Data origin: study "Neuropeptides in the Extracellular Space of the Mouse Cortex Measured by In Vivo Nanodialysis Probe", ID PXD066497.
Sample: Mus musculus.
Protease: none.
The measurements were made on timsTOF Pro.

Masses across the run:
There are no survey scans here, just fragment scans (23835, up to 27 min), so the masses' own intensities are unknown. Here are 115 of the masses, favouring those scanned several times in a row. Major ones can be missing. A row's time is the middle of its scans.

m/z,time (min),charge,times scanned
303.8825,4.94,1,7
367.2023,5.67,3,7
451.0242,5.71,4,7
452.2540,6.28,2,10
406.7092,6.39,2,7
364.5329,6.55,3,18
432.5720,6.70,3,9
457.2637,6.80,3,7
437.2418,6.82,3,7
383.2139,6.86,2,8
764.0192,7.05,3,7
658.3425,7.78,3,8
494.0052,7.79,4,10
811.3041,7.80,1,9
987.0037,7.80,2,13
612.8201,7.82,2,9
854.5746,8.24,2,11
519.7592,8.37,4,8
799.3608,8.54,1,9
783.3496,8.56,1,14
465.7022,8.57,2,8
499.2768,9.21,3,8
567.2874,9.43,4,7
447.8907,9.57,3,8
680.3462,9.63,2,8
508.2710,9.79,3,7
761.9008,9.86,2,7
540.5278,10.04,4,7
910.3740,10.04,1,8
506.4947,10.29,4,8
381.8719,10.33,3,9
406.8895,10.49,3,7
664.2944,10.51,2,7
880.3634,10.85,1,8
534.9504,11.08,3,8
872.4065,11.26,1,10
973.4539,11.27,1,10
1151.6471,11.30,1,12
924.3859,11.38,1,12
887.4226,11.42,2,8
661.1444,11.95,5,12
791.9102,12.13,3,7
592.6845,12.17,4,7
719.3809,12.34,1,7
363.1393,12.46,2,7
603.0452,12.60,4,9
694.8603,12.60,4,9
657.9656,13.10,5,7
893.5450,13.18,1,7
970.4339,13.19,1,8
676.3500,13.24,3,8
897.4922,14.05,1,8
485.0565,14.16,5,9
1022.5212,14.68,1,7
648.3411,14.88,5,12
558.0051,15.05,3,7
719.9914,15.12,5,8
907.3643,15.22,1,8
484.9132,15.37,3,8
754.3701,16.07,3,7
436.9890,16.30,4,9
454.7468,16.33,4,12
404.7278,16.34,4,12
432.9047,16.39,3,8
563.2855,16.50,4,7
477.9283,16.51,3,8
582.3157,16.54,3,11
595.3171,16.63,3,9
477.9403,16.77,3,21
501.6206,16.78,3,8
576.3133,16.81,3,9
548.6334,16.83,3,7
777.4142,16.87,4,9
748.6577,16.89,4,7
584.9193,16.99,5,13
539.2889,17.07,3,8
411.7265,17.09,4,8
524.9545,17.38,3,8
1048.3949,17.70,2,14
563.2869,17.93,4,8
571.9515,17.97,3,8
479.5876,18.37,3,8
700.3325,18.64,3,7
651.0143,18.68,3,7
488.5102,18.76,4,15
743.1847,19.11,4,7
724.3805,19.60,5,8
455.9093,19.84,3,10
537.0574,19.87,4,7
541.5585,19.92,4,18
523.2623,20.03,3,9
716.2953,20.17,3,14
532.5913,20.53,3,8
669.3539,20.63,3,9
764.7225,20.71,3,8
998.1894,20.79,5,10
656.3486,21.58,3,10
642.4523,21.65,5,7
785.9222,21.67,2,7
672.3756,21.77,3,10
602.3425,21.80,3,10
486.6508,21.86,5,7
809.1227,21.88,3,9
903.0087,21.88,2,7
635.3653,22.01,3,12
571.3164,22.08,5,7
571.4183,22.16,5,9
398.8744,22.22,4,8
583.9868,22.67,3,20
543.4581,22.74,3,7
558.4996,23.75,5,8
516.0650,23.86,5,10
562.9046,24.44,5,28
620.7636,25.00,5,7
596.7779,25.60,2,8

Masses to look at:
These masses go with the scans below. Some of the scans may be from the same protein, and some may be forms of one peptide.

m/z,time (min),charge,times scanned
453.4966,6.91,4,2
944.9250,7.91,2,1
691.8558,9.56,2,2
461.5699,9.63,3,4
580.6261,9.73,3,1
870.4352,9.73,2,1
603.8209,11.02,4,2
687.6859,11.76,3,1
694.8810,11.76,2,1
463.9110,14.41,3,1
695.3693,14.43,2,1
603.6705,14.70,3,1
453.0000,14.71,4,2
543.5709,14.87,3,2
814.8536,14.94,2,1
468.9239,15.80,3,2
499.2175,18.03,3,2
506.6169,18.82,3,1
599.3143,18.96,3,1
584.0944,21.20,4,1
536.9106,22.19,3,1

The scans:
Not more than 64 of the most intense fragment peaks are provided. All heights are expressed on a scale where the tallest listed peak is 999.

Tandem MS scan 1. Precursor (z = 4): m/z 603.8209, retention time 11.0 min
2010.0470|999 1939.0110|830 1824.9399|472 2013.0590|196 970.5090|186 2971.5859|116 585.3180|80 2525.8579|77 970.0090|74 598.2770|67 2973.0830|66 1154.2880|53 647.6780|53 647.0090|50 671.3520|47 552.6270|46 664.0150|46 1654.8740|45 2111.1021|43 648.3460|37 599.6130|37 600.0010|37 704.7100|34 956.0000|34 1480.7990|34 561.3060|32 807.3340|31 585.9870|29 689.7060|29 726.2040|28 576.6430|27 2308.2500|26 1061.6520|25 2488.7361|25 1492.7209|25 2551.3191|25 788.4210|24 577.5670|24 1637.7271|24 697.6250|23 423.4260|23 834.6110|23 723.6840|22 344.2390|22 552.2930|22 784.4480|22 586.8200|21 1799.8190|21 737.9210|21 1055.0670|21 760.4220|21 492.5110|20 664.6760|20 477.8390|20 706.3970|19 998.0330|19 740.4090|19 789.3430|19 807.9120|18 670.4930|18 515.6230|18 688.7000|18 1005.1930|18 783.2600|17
Matched peaks: 552.29 b15 3+; 585.32 b16 3+; 647.01 b18 3+; 970.01 b18 2+; 1055.07 b20 2+; 1654.87 b15; 1939.01 b18; 2010.05 b19
Best hit: SMIKKPRPTRAEGSDVANAVLDG (90%)

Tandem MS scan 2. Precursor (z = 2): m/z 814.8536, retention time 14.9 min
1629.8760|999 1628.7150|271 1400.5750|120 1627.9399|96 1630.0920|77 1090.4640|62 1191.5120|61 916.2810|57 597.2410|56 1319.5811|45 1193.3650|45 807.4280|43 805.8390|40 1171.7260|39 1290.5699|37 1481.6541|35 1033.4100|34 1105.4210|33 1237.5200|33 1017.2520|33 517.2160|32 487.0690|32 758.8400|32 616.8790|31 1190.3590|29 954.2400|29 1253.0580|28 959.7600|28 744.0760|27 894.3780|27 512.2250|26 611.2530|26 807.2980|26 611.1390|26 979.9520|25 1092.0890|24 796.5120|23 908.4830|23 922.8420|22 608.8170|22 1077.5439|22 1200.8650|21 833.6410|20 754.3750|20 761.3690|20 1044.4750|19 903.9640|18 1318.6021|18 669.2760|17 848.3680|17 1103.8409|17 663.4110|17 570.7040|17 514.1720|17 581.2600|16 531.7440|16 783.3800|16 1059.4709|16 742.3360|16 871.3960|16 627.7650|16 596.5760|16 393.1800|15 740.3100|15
Matched peaks: 517.22 b9 2+; 805.84 prec-H2O 2+; 848.37 y6; 1237.52 y10; 1318.60 b11; 1400.58 y11; 1481.65 b12
Best hit: IDYKSCAHDWVYE (75%); alternatively FGM(+15.99)GSLMQQGSELMP (5%)
Another sequence also explains some of the peaks.

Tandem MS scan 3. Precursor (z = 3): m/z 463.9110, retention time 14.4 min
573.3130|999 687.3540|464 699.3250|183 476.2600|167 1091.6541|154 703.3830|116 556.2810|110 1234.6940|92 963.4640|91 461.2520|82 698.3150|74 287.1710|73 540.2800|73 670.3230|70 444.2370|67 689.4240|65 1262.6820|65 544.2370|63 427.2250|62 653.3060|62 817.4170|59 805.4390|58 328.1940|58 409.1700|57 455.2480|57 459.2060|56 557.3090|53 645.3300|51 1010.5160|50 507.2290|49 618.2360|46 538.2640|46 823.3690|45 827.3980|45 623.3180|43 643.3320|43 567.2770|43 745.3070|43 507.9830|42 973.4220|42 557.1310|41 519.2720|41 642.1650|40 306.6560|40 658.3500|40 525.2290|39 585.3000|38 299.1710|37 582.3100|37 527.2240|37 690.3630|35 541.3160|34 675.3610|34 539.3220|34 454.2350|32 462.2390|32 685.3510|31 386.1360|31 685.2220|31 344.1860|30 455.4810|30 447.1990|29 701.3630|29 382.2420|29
Matched peaks: 299.17 internal ANL; 328.19 y3-NH3; 344.19 y6 2+; 461.25 b4; 476.26 y4; 556.28 y5-NH3; 557.31 b5-NH3; 573.31 y5; 670.32 y6-NH3; 687.35 y6; 703.38 b6; 817.42 b7
Best hit: FKANLENPMRLG (90%)

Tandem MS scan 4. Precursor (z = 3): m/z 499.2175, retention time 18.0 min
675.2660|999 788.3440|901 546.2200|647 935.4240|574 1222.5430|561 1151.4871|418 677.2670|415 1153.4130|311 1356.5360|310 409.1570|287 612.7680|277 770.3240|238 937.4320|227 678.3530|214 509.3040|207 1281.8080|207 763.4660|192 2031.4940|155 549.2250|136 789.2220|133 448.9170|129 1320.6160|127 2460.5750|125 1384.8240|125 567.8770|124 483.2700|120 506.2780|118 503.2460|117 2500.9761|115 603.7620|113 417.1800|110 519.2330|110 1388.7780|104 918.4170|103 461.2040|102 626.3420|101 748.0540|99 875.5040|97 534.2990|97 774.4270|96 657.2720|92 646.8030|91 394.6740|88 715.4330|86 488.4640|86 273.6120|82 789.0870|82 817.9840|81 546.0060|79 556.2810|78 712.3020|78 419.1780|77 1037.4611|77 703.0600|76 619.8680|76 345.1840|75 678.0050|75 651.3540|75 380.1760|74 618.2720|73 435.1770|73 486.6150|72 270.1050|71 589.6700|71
Matched peaks: 273.61 y4 2+; 394.67 y6 2+; 409.16 y3; 546.22 y4; 657.27 y5-H2O; 675.27 y5; 770.32 y6-H2O; 788.34 y6; 935.42 y7; 1151.49 y9; 1222.54 y10
Best hit: AAMADTFLEHMCR (99%)

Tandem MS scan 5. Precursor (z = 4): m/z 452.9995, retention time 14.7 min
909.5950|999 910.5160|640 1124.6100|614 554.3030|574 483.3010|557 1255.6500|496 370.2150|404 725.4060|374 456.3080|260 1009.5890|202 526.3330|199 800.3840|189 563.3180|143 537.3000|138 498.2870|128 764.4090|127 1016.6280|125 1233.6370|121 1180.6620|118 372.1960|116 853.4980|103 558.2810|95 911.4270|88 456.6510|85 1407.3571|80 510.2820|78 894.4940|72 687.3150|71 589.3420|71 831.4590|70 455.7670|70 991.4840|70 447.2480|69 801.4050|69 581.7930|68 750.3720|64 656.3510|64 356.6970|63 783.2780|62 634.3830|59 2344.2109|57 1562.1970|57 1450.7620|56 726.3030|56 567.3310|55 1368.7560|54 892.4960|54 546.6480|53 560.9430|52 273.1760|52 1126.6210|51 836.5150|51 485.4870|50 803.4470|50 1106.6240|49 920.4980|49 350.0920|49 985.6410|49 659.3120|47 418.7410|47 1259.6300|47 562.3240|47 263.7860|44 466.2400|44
Matched peaks: 370.22 b3; 418.74 y7-NH3 2+; 447.25 y8-NH3 2+; 455.77 y8 2+; 483.30 b4; 554.30 y10-NH3 2+; 725.41 y6; 853.50 y7; 910.52 y8; 1009.59 y9; 1106.62 y10-H2O; 1124.61 y10; 1255.65 y11; 1368.76 b13
Best hit: RVNLAMDVGKARGFFK (99%)

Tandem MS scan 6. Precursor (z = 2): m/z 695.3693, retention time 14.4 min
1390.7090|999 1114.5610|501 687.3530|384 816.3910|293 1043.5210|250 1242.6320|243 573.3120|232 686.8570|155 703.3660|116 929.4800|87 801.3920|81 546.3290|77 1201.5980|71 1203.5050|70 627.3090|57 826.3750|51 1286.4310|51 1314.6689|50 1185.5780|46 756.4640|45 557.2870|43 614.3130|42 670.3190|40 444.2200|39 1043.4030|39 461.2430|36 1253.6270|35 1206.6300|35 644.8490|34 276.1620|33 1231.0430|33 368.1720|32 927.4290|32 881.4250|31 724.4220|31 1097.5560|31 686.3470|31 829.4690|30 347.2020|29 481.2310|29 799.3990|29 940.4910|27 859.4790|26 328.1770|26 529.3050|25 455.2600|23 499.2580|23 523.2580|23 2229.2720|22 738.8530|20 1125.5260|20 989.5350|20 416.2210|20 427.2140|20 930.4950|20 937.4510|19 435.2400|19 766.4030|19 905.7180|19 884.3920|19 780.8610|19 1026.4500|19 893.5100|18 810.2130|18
The same neutral mass as scan 3, at another charge and at about the same time. The peaks in common include that scan's b4, b6, y5 and y6.
Matched peaks: 347.20 b3; 444.22 b4-NH3; 461.24 b4; 523.26 b9 2+; 573.31 y5; 670.32 y6-NH3; 686.35 b6-NH3; 686.86 prec-NH3 2+; 687.35 y6; 703.37 b6; 799.40 b7-H2O; 816.39 y7; 929.48 y8; 1043.52 y9; 1114.56 y10; 1201.60 b10; 1242.63 y11; 1314.67 b11
Best hit: FKANLENPMRLG (99%)

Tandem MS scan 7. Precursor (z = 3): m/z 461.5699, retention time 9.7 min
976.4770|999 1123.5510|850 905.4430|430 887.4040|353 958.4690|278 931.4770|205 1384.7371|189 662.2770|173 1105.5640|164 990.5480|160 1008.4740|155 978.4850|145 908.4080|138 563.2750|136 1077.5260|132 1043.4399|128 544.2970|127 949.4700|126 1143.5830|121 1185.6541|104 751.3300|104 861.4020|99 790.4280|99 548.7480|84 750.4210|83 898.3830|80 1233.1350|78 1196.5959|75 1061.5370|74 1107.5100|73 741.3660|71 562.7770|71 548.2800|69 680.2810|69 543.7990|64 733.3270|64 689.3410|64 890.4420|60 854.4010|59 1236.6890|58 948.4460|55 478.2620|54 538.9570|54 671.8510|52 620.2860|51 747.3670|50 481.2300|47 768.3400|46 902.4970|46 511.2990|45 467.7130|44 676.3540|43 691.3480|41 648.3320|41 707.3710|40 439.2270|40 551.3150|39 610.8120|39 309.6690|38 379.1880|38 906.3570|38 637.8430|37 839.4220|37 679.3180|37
Matched peaks: 478.26 y4; 707.37 y7; 747.37 b7; 905.44 b9; 958.47 b10-H2O; 976.48 b10; 1123.55 b11
Best hit: PKPHSEAGTAFIQ (75%)

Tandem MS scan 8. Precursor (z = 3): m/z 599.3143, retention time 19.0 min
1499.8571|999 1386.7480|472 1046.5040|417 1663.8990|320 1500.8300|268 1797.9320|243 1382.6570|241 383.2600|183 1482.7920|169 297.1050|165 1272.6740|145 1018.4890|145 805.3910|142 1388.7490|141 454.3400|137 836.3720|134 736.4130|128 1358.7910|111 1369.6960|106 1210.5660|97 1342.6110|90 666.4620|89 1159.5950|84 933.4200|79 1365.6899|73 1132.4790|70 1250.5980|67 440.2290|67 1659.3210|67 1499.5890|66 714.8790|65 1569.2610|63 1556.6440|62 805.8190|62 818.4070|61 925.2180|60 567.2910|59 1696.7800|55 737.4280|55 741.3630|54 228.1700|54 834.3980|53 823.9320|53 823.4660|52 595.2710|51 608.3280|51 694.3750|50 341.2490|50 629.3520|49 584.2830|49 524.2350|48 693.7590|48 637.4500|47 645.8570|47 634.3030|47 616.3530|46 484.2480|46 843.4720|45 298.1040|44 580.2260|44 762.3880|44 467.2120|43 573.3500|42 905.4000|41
Matched peaks: 228.17 b2; 297.11 y2; 341.25 b3; 454.34 b4; 1132.48 y9; 1342.61 y11; 1386.75 b12; 1482.79 b13-NH3; 1499.86 b13
Best hit: VKLLPLNDCRYALYD (90%)

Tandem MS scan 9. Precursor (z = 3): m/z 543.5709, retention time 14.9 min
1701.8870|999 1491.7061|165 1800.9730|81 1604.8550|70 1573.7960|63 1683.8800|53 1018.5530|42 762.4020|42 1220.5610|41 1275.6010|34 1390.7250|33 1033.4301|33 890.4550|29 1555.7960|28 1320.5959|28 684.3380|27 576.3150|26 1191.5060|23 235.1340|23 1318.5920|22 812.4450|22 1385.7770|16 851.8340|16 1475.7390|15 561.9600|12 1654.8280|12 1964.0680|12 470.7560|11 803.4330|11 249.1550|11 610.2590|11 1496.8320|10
Matched peaks: 610.26 b10 2+; 1033.43 b9; 1318.59 b11
Best hit: IDYKSCAHDWVYE (90%)

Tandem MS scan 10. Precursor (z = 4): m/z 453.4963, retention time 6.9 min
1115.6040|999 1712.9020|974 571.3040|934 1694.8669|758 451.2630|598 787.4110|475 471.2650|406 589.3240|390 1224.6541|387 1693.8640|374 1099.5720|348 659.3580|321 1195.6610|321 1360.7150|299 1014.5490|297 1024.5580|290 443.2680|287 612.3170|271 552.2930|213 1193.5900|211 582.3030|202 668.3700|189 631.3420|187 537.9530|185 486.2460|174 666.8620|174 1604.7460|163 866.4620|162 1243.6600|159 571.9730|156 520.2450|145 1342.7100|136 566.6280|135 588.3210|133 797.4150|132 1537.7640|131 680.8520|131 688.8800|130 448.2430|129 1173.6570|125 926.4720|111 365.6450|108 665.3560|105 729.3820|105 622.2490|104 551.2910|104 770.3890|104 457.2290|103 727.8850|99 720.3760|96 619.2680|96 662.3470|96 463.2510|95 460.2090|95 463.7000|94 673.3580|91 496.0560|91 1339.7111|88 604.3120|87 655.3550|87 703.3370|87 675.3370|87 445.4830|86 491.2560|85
Matched peaks: 443.27 a4; 451.26 y3; 471.27 b4; 551.29 b5-NH3; 571.30 y14 3+; 588.32 y4; 659.36 y5; 662.35 y11-NH3 2+; 680.85 b12 2+; 727.89 y12 2+; 770.39 y6-NH3; 787.41 y6; 797.42 b7; 926.47 y7-NH3; 1014.55 y8; 1024.56 b9; 1115.60 y9; 1243.66 y10; 1342.71 b12-H2O; 1360.72 b12; 1693.86 y14-H2O; 1694.87 y14-NH3
Best hit: VTRNPQTARQAHLYR (99%)

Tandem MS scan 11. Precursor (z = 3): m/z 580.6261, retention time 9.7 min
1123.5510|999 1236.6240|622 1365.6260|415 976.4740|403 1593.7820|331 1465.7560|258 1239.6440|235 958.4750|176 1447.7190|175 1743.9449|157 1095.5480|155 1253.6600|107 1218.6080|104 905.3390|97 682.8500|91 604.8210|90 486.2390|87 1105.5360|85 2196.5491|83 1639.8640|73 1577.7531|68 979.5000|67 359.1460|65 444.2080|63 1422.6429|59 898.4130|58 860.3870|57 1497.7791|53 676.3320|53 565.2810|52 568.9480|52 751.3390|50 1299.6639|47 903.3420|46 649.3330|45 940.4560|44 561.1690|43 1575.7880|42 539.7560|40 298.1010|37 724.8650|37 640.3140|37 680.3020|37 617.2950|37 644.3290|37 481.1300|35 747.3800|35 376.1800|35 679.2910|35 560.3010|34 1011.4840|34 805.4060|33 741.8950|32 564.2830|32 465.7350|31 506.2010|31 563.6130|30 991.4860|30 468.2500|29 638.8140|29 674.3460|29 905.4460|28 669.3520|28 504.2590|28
Matched peaks: 376.18 y3; 486.24 y4-H2O; 674.35 b13-NH3 2+; 676.33 b6; 682.85 b13 2+; 724.87 b14-NH3 2+; 747.38 b7; 905.45 b9; 958.48 b10-H2O; 976.47 b10; 1095.55 a11; 1105.54 b11-H2O; 1123.55 b11; 1218.61 b12-H2O; 1236.62 b12; 1447.72 b14-H2O; 1465.76 b14; 1575.79 b15-H2O; 1593.78 b15
Best hit: PKPHSEAGTAFIQTQQ (98%)

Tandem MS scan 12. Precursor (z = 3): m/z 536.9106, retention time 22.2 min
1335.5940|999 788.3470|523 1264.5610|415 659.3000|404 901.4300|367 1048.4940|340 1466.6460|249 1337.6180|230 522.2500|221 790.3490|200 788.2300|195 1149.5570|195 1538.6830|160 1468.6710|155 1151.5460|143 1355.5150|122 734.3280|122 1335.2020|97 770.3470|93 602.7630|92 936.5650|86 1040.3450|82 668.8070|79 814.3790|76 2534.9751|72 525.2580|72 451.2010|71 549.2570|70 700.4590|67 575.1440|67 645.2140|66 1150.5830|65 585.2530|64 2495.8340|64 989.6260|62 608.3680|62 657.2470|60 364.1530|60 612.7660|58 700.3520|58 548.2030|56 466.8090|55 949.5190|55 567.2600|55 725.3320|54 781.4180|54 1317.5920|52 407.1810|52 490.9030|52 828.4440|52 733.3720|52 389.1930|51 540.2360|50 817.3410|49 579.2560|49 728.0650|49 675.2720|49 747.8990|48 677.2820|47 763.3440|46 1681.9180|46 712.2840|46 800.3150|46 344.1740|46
Compared with scan 4, the neutral mass is about 113.08 Da heavier. Shifted by that mass: that scan's y4 to 659.30 (y5 here), y5 to 788.35 (y6 here), y6 to 901.43 (y7 here), y7 to 1048.49 (y8 here), y9 to 1264.56 (y10 here).
Matched peaks: 522.25 y4; 659.30 y5; 725.33 y12-NH3 2+; 770.35 y6-H2O; 788.35 y6; 901.43 y7; 1048.49 y8; 1149.56 y9; 1264.56 y10; 1317.59 y11-H2O; 1335.59 y11; 1466.65 y12
Best hit: AAMADTFLEHMCRL (99%)

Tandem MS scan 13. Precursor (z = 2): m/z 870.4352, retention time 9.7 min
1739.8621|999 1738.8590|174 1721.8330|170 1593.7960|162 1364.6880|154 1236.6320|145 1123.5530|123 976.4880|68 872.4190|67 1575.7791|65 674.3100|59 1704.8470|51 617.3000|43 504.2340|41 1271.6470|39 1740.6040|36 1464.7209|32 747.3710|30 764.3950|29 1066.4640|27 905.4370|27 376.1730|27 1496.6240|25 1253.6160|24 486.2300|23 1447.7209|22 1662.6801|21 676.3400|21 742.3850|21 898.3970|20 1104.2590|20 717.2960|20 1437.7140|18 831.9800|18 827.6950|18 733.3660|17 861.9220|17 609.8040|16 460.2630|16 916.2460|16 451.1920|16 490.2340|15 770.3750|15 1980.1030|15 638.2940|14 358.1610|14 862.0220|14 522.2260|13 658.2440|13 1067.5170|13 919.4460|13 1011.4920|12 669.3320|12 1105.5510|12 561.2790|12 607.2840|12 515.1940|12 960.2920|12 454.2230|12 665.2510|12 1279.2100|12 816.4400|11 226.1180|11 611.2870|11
Same neutral mass as scan 11, at another charge and at about the same time. Shared peaks include that scan's b6, b7, b9, b10, b11, b12 and b15.
Matched peaks: 451.19 internal PHSE; 460.26 b4; 486.23 y4-H2O; 504.23 y4; 522.23 internal PHSEA; 676.34 b6; 733.37 b14 2+; 747.37 b7; 764.40 y6; 861.92 prec-NH3 2+; 905.44 b9; 919.45 y8-NH3; 976.49 b10; 1105.55 b11-H2O; 1123.55 b11; 1236.63 b12; 1364.69 b13; 1447.72 b14-H2O; 1575.78 b15-H2O; 1593.80 b15; 1739.86 prec
Best hit: PKPHSEAGTAFIQTQQ (99%)

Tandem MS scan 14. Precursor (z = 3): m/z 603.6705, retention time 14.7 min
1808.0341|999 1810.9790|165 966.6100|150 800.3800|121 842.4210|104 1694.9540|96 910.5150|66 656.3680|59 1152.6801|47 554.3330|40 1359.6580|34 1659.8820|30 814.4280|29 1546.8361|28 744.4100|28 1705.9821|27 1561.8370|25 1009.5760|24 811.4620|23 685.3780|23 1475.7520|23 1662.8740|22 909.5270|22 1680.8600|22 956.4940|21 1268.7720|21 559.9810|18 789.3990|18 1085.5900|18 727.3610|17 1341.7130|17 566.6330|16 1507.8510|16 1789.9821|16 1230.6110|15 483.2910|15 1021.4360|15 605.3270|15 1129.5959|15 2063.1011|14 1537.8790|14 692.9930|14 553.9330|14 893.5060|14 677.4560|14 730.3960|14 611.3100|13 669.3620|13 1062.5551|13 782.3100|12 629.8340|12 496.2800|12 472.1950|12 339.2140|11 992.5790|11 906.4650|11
Same neutral mass as scan 5, in a different charge state and at about the same time. Recurring here: scan 5's b4, y8 and y9.
Matched peaks: 483.29 b4; 554.33 b5; 656.37 b12 2+; 685.38 b6; 893.51 y8-NH3; 910.52 y8; 956.49 b9; 992.58 y9-NH3; 1009.58 y9; 1662.87 b15
Best hit: RVNLAMDVGKARGFFK (90%)

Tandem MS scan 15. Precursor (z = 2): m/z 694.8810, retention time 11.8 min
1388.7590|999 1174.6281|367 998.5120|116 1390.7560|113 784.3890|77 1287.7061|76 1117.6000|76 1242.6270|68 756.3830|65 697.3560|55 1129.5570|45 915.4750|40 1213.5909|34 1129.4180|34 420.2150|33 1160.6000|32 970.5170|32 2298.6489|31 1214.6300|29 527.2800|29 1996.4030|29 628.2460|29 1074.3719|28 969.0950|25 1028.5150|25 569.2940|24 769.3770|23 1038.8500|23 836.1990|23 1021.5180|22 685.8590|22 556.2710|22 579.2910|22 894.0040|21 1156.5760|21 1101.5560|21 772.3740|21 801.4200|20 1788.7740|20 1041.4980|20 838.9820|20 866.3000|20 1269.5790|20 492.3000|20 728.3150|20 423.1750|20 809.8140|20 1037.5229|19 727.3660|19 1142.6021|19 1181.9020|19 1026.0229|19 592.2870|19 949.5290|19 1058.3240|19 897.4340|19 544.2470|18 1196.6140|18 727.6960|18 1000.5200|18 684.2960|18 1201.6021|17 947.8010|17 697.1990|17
Matched peaks: 527.28 b6; 556.27 b11-H2O 2+; 949.53 y8; 998.51 b10; 1117.60 y10; 1129.56 b11; 1174.63 y11; 1242.63 b12; 1287.71 y12; 1388.76 prec
Best hit: TIGPASRSVEMLK (99%)

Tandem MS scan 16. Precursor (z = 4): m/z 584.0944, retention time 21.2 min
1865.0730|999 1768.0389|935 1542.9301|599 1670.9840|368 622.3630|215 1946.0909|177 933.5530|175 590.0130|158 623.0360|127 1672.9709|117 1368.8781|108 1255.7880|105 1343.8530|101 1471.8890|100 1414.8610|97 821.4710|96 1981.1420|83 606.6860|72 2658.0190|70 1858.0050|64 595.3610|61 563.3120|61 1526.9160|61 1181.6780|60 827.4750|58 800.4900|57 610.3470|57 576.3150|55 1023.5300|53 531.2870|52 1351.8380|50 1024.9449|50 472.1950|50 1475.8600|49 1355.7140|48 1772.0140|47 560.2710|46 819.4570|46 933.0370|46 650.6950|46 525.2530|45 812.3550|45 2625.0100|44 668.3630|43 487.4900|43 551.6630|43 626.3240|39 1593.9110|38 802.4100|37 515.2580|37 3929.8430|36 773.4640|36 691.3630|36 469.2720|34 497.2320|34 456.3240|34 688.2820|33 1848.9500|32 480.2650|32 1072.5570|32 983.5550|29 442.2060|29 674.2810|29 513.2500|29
Matched peaks: 456.32 y4; 469.27 b5; 590.01 y16 3+; 622.36 y17 3+; 827.48 y15-NH3 2+; 933.04 y17 2+; 1255.79 y11; 1351.84 y12-NH3; 1368.88 y12; 1471.89 y13; 1542.93 y14; 1670.98 y15; 1768.04 y16; 1865.07 y17
Best hit: AAVINPPQACILAVGRFRPVLK (90%)

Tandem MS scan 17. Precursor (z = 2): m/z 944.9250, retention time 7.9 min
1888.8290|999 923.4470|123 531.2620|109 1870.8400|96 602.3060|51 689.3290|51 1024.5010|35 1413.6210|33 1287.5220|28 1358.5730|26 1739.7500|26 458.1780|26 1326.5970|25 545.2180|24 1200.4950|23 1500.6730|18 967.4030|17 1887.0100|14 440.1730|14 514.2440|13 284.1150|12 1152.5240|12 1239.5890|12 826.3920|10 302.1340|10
Matched peaks: 302.13 b3; 458.18 b5-H2O; 514.24 y4-NH3; 531.26 y4; 545.22 b6-H2O; 602.31 y5; 689.33 y6; 826.39 y7; 923.45 y8; 1024.50 y9; 1200.50 b12; 1239.59 y11; 1287.52 b13; 1326.60 y12; 1358.57 b14; 1413.62 y13; 1500.67 y14; 1739.75 b17; 1888.83 prec
Best hit: (+42.01)-STASSSSSQTPHSAPQRM (99%)

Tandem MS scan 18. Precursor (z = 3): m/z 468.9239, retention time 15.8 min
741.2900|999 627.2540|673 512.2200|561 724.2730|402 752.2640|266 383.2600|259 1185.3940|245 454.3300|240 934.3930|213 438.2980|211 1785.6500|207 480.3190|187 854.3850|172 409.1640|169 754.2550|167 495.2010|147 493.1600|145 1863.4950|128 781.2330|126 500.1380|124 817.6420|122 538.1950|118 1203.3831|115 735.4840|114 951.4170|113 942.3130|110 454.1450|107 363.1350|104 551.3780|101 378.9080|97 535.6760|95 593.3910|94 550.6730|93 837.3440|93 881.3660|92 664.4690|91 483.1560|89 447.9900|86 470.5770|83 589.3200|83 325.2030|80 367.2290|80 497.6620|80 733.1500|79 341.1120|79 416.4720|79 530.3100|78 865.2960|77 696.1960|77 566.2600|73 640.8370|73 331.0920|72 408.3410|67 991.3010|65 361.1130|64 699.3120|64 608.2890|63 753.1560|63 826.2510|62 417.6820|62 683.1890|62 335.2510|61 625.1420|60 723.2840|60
Matched peaks: 454.33 b4; 495.20 y4-NH3; 512.22 y4; 551.38 b5; 627.25 y5; 664.47 b6; 699.31 internal PLNDCR; 723.28 y6-H2O; 724.27 y6-NH3; 741.29 y6; 837.34 y7-NH3; 854.39 y7; 934.39 y8-NH3; 951.42 y8
Best hit: VKLLPLNDCRYA (90%)

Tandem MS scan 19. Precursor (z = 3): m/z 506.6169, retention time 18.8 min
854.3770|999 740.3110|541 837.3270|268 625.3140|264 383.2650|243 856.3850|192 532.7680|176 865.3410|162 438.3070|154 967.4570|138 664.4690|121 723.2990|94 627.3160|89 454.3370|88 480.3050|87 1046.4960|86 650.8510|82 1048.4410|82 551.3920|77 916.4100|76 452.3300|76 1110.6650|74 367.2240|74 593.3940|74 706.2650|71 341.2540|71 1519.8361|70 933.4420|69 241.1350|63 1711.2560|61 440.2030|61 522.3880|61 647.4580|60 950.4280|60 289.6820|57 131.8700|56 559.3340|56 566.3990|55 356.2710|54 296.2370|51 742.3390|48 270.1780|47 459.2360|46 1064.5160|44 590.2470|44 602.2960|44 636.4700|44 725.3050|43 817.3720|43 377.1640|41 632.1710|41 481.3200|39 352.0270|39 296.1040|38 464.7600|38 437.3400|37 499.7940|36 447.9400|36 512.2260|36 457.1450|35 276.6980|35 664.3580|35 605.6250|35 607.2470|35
Compared with scan 18, the neutral mass is about 113.08 Da heavier. Recurring here: scan 18's b4 and b6. Shifted by that mass: that scan's y4 to 625.31 (y5 here), y6 to 854.38 (y7 here), y7 to 967.46 (y8 here), y8 to 1064.52 (y9 here).
Matched peaks: 341.25 b3; 454.34 b4; 532.77 y9 2+; 551.39 b5; 625.31 y5; 647.46 b6-NH3; 664.47 b6; 723.30 y6-NH3; 854.38 y7; 950.43 y8-NH3; 967.46 y8; 1046.50 y9-H2O; 1064.52 y9
Best hit: VKLLPLNDCRYAL (90%)

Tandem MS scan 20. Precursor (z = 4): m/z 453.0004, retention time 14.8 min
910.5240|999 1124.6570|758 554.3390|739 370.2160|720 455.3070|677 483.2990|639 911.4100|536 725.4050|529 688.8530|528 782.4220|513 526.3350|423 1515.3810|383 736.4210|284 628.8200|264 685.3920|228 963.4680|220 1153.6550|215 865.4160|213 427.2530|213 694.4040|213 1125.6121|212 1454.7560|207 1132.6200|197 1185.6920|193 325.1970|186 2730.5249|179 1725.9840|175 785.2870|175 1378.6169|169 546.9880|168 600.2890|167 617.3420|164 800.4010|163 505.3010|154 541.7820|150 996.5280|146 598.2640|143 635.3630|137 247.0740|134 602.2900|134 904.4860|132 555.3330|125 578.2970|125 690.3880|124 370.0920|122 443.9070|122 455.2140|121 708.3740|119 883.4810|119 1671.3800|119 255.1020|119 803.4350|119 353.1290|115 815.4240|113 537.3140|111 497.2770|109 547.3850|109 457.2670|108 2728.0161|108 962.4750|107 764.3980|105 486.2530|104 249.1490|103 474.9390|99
The same precursor as scan 5 and at about the same time. Recurring here: that scan's b3, b4, y6 and y8.
Matched peaks: 370.22 b3; 427.25 y7 2+; 455.31 a4; 483.30 b4; 505.30 y9 2+; 537.31 b5-NH3; 554.34 b5; 685.39 b6; 708.37 y6-NH3; 725.41 y6; 800.40 b7; 910.52 y8
Best hit: RVNLAMDVGKARGFFK (99%)

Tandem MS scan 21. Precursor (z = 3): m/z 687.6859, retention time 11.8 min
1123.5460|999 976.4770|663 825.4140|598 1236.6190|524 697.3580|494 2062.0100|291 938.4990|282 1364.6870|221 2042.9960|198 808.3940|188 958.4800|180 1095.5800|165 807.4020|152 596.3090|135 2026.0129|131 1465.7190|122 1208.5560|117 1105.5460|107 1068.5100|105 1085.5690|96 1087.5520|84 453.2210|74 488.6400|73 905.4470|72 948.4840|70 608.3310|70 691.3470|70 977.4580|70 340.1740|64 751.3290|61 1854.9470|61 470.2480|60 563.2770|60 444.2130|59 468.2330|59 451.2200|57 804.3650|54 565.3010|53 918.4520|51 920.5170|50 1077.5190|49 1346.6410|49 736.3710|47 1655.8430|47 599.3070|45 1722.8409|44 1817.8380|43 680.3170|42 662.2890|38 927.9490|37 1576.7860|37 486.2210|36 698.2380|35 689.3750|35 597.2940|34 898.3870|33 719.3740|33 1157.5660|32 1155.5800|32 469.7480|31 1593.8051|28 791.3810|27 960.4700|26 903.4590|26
Against scan 11, this peptide measures about 321.18 Da heavier. The peaks in common include scan 11's b9, b10, b11, b12 and b15. Shifted by that mass: that scan's y3 to 697.36 (y6 here).
Matched peaks: 340.17 y6-H2O 2+; 444.21 b9-H2O 2+; 451.22 y4-NH3; 453.22 b9 2+; 469.75 y8 2+; 596.31 y5; 697.36 y6; 807.40 y7-H2O; 808.39 y7-NH3; 825.41 y7; 905.45 b9; 918.45 y17 2+; 938.50 y8; 948.48 a10; 958.48 b10-H2O; 976.48 b10; 1085.57 y9; 1105.55 b11-H2O; 1123.55 b11; 1236.62 b12; 1364.69 b13; 1465.72 b14; 1576.79 b15-NH3; 1593.81 b15
Best hit: PKPHSEAGTAFIQTQQLHA (85%)

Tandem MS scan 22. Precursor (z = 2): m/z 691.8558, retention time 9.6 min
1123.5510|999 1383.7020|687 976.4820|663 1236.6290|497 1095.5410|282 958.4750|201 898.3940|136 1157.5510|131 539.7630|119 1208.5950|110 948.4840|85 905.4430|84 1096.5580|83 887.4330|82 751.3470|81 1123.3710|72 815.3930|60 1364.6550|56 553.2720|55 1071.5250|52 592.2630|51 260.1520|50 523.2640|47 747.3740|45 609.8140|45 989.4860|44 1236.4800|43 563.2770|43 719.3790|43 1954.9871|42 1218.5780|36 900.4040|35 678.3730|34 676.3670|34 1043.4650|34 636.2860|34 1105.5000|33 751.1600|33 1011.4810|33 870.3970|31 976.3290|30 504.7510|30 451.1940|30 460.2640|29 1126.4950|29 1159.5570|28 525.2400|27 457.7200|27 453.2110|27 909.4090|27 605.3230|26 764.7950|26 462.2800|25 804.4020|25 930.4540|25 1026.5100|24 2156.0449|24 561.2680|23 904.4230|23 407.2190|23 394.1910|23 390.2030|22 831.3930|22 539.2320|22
Against scan 13, this peptide measures about 357.16 Da lighter. Shared peaks include that scan's b4, b7, b9, b10, b11 and b12.
Matched peaks: 390.20 y3-NH3; 394.19 b8-NH3 2+; 451.19 internal PHSE; 460.26 b4; 553.27 b11-H2O 2+; 609.81 b12-H2O 2+; 719.38 a7; 747.37 b7; 804.40 b8; 887.43 b9-H2O; 905.44 b9; 948.48 a10; 958.48 b10-H2O; 976.48 b10; 1043.47 y10-NH3; 1123.55 b11; 1157.55 y11; 1236.63 b12
Best hit: PKPHSEAGTAFIQ (99%)

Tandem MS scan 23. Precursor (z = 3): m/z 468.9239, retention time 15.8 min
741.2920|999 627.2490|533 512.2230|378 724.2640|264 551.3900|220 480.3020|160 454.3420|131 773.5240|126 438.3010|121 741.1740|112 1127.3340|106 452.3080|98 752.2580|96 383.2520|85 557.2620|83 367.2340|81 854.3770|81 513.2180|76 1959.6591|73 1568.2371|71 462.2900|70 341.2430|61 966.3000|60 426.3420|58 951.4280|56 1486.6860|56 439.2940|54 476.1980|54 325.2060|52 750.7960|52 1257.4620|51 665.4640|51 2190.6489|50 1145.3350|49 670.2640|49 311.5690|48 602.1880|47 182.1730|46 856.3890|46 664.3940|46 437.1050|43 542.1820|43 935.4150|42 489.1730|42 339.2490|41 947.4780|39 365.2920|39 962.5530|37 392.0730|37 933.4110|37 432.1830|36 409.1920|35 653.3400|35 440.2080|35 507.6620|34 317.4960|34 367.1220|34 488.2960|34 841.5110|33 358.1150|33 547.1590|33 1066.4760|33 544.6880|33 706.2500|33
The same precursor as scan 18 and at about the same time. Recurring here: scan 18's b4, b5, y4, y5, y6, y7 and y8.
Matched peaks: 426.34 a4; 440.21 internal PLND; 454.34 b4; 512.22 y4; 551.39 b5; 627.25 y5; 653.34 y11 2+; 724.26 y6-NH3; 741.29 y6; 854.38 y7; 933.41 y8-H2O; 951.43 y8
Best hit: VKLLPLNDCRYA (99%)

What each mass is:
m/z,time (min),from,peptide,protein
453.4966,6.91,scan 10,VTRNPQTARQAHLYR,Pkm
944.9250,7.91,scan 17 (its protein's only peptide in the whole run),(+42.01)-STASSSSSQTPHSAPQRM,Glcci1 (rests on one peptide)
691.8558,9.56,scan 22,PKPHSEAGTAFIQ,Pkm
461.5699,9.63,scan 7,PKPHSEAGTAFIQ (uncertain),"Pkm, if the peptide is right"
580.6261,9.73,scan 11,PKPHSEAGTAFIQTQQ,Pkm
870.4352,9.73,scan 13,PKPHSEAGTAFIQTQQ,Pkm
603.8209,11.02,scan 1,SMIKKPRPTRAEGSDVANAVLDG,Pkm
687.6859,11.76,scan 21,PKPHSEAGTAFIQTQQLHA,Pkm
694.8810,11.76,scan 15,TIGPASRSVEMLK,Pkm
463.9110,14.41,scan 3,FKANLENPMRLG,Pdhx
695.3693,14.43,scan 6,FKANLENPMRLG,Pdhx
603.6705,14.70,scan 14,RVNLAMDVGKARGFFK,Pkm
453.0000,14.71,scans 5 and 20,RVNLAMDVGKARGFFK,Pkm
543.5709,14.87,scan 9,IDYKSCAHDWVYE,Nme2
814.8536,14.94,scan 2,IDYKSCAHDWVYE (uncertain),"Nme2, if the peptide is right"
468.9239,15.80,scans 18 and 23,VKLLPLNDCRYA,Cfl2
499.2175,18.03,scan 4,AAMADTFLEHMCR,Pkm
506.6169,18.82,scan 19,VKLLPLNDCRYAL,Cfl2
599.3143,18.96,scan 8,VKLLPLNDCRYALYD,Cfl2
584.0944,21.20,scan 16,AAVINPPQACILAVGRFRPVLK,Pdhx
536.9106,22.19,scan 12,AAMADTFLEHMCRL,Pkm

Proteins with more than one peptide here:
- Scans 1, 4, 5, 10, 11, 12, 13, 14, 15, 20, 21 and 22: 9 peptides of Pyruvate kinase PKM (Pkm, P52480). These scans cover residues 2-33, 50-62, 333-355, 453-467 and 489-504 of its 531 residues. Scan 7 may belong here too.
- Scans 3, 6 and 16: 2 peptides of Pyruvate dehydrogenase protein X component, mitochondrial (Pdhx, Q8BKZ9). These scans cover residues 429-450 and 490-501 of its 501 residues.
- Scans 8, 18, 19 and 23: 3 peptides of Cofilin-2 (Cfl2, P45591). These scans cover residues 72-86 of its 166 residues.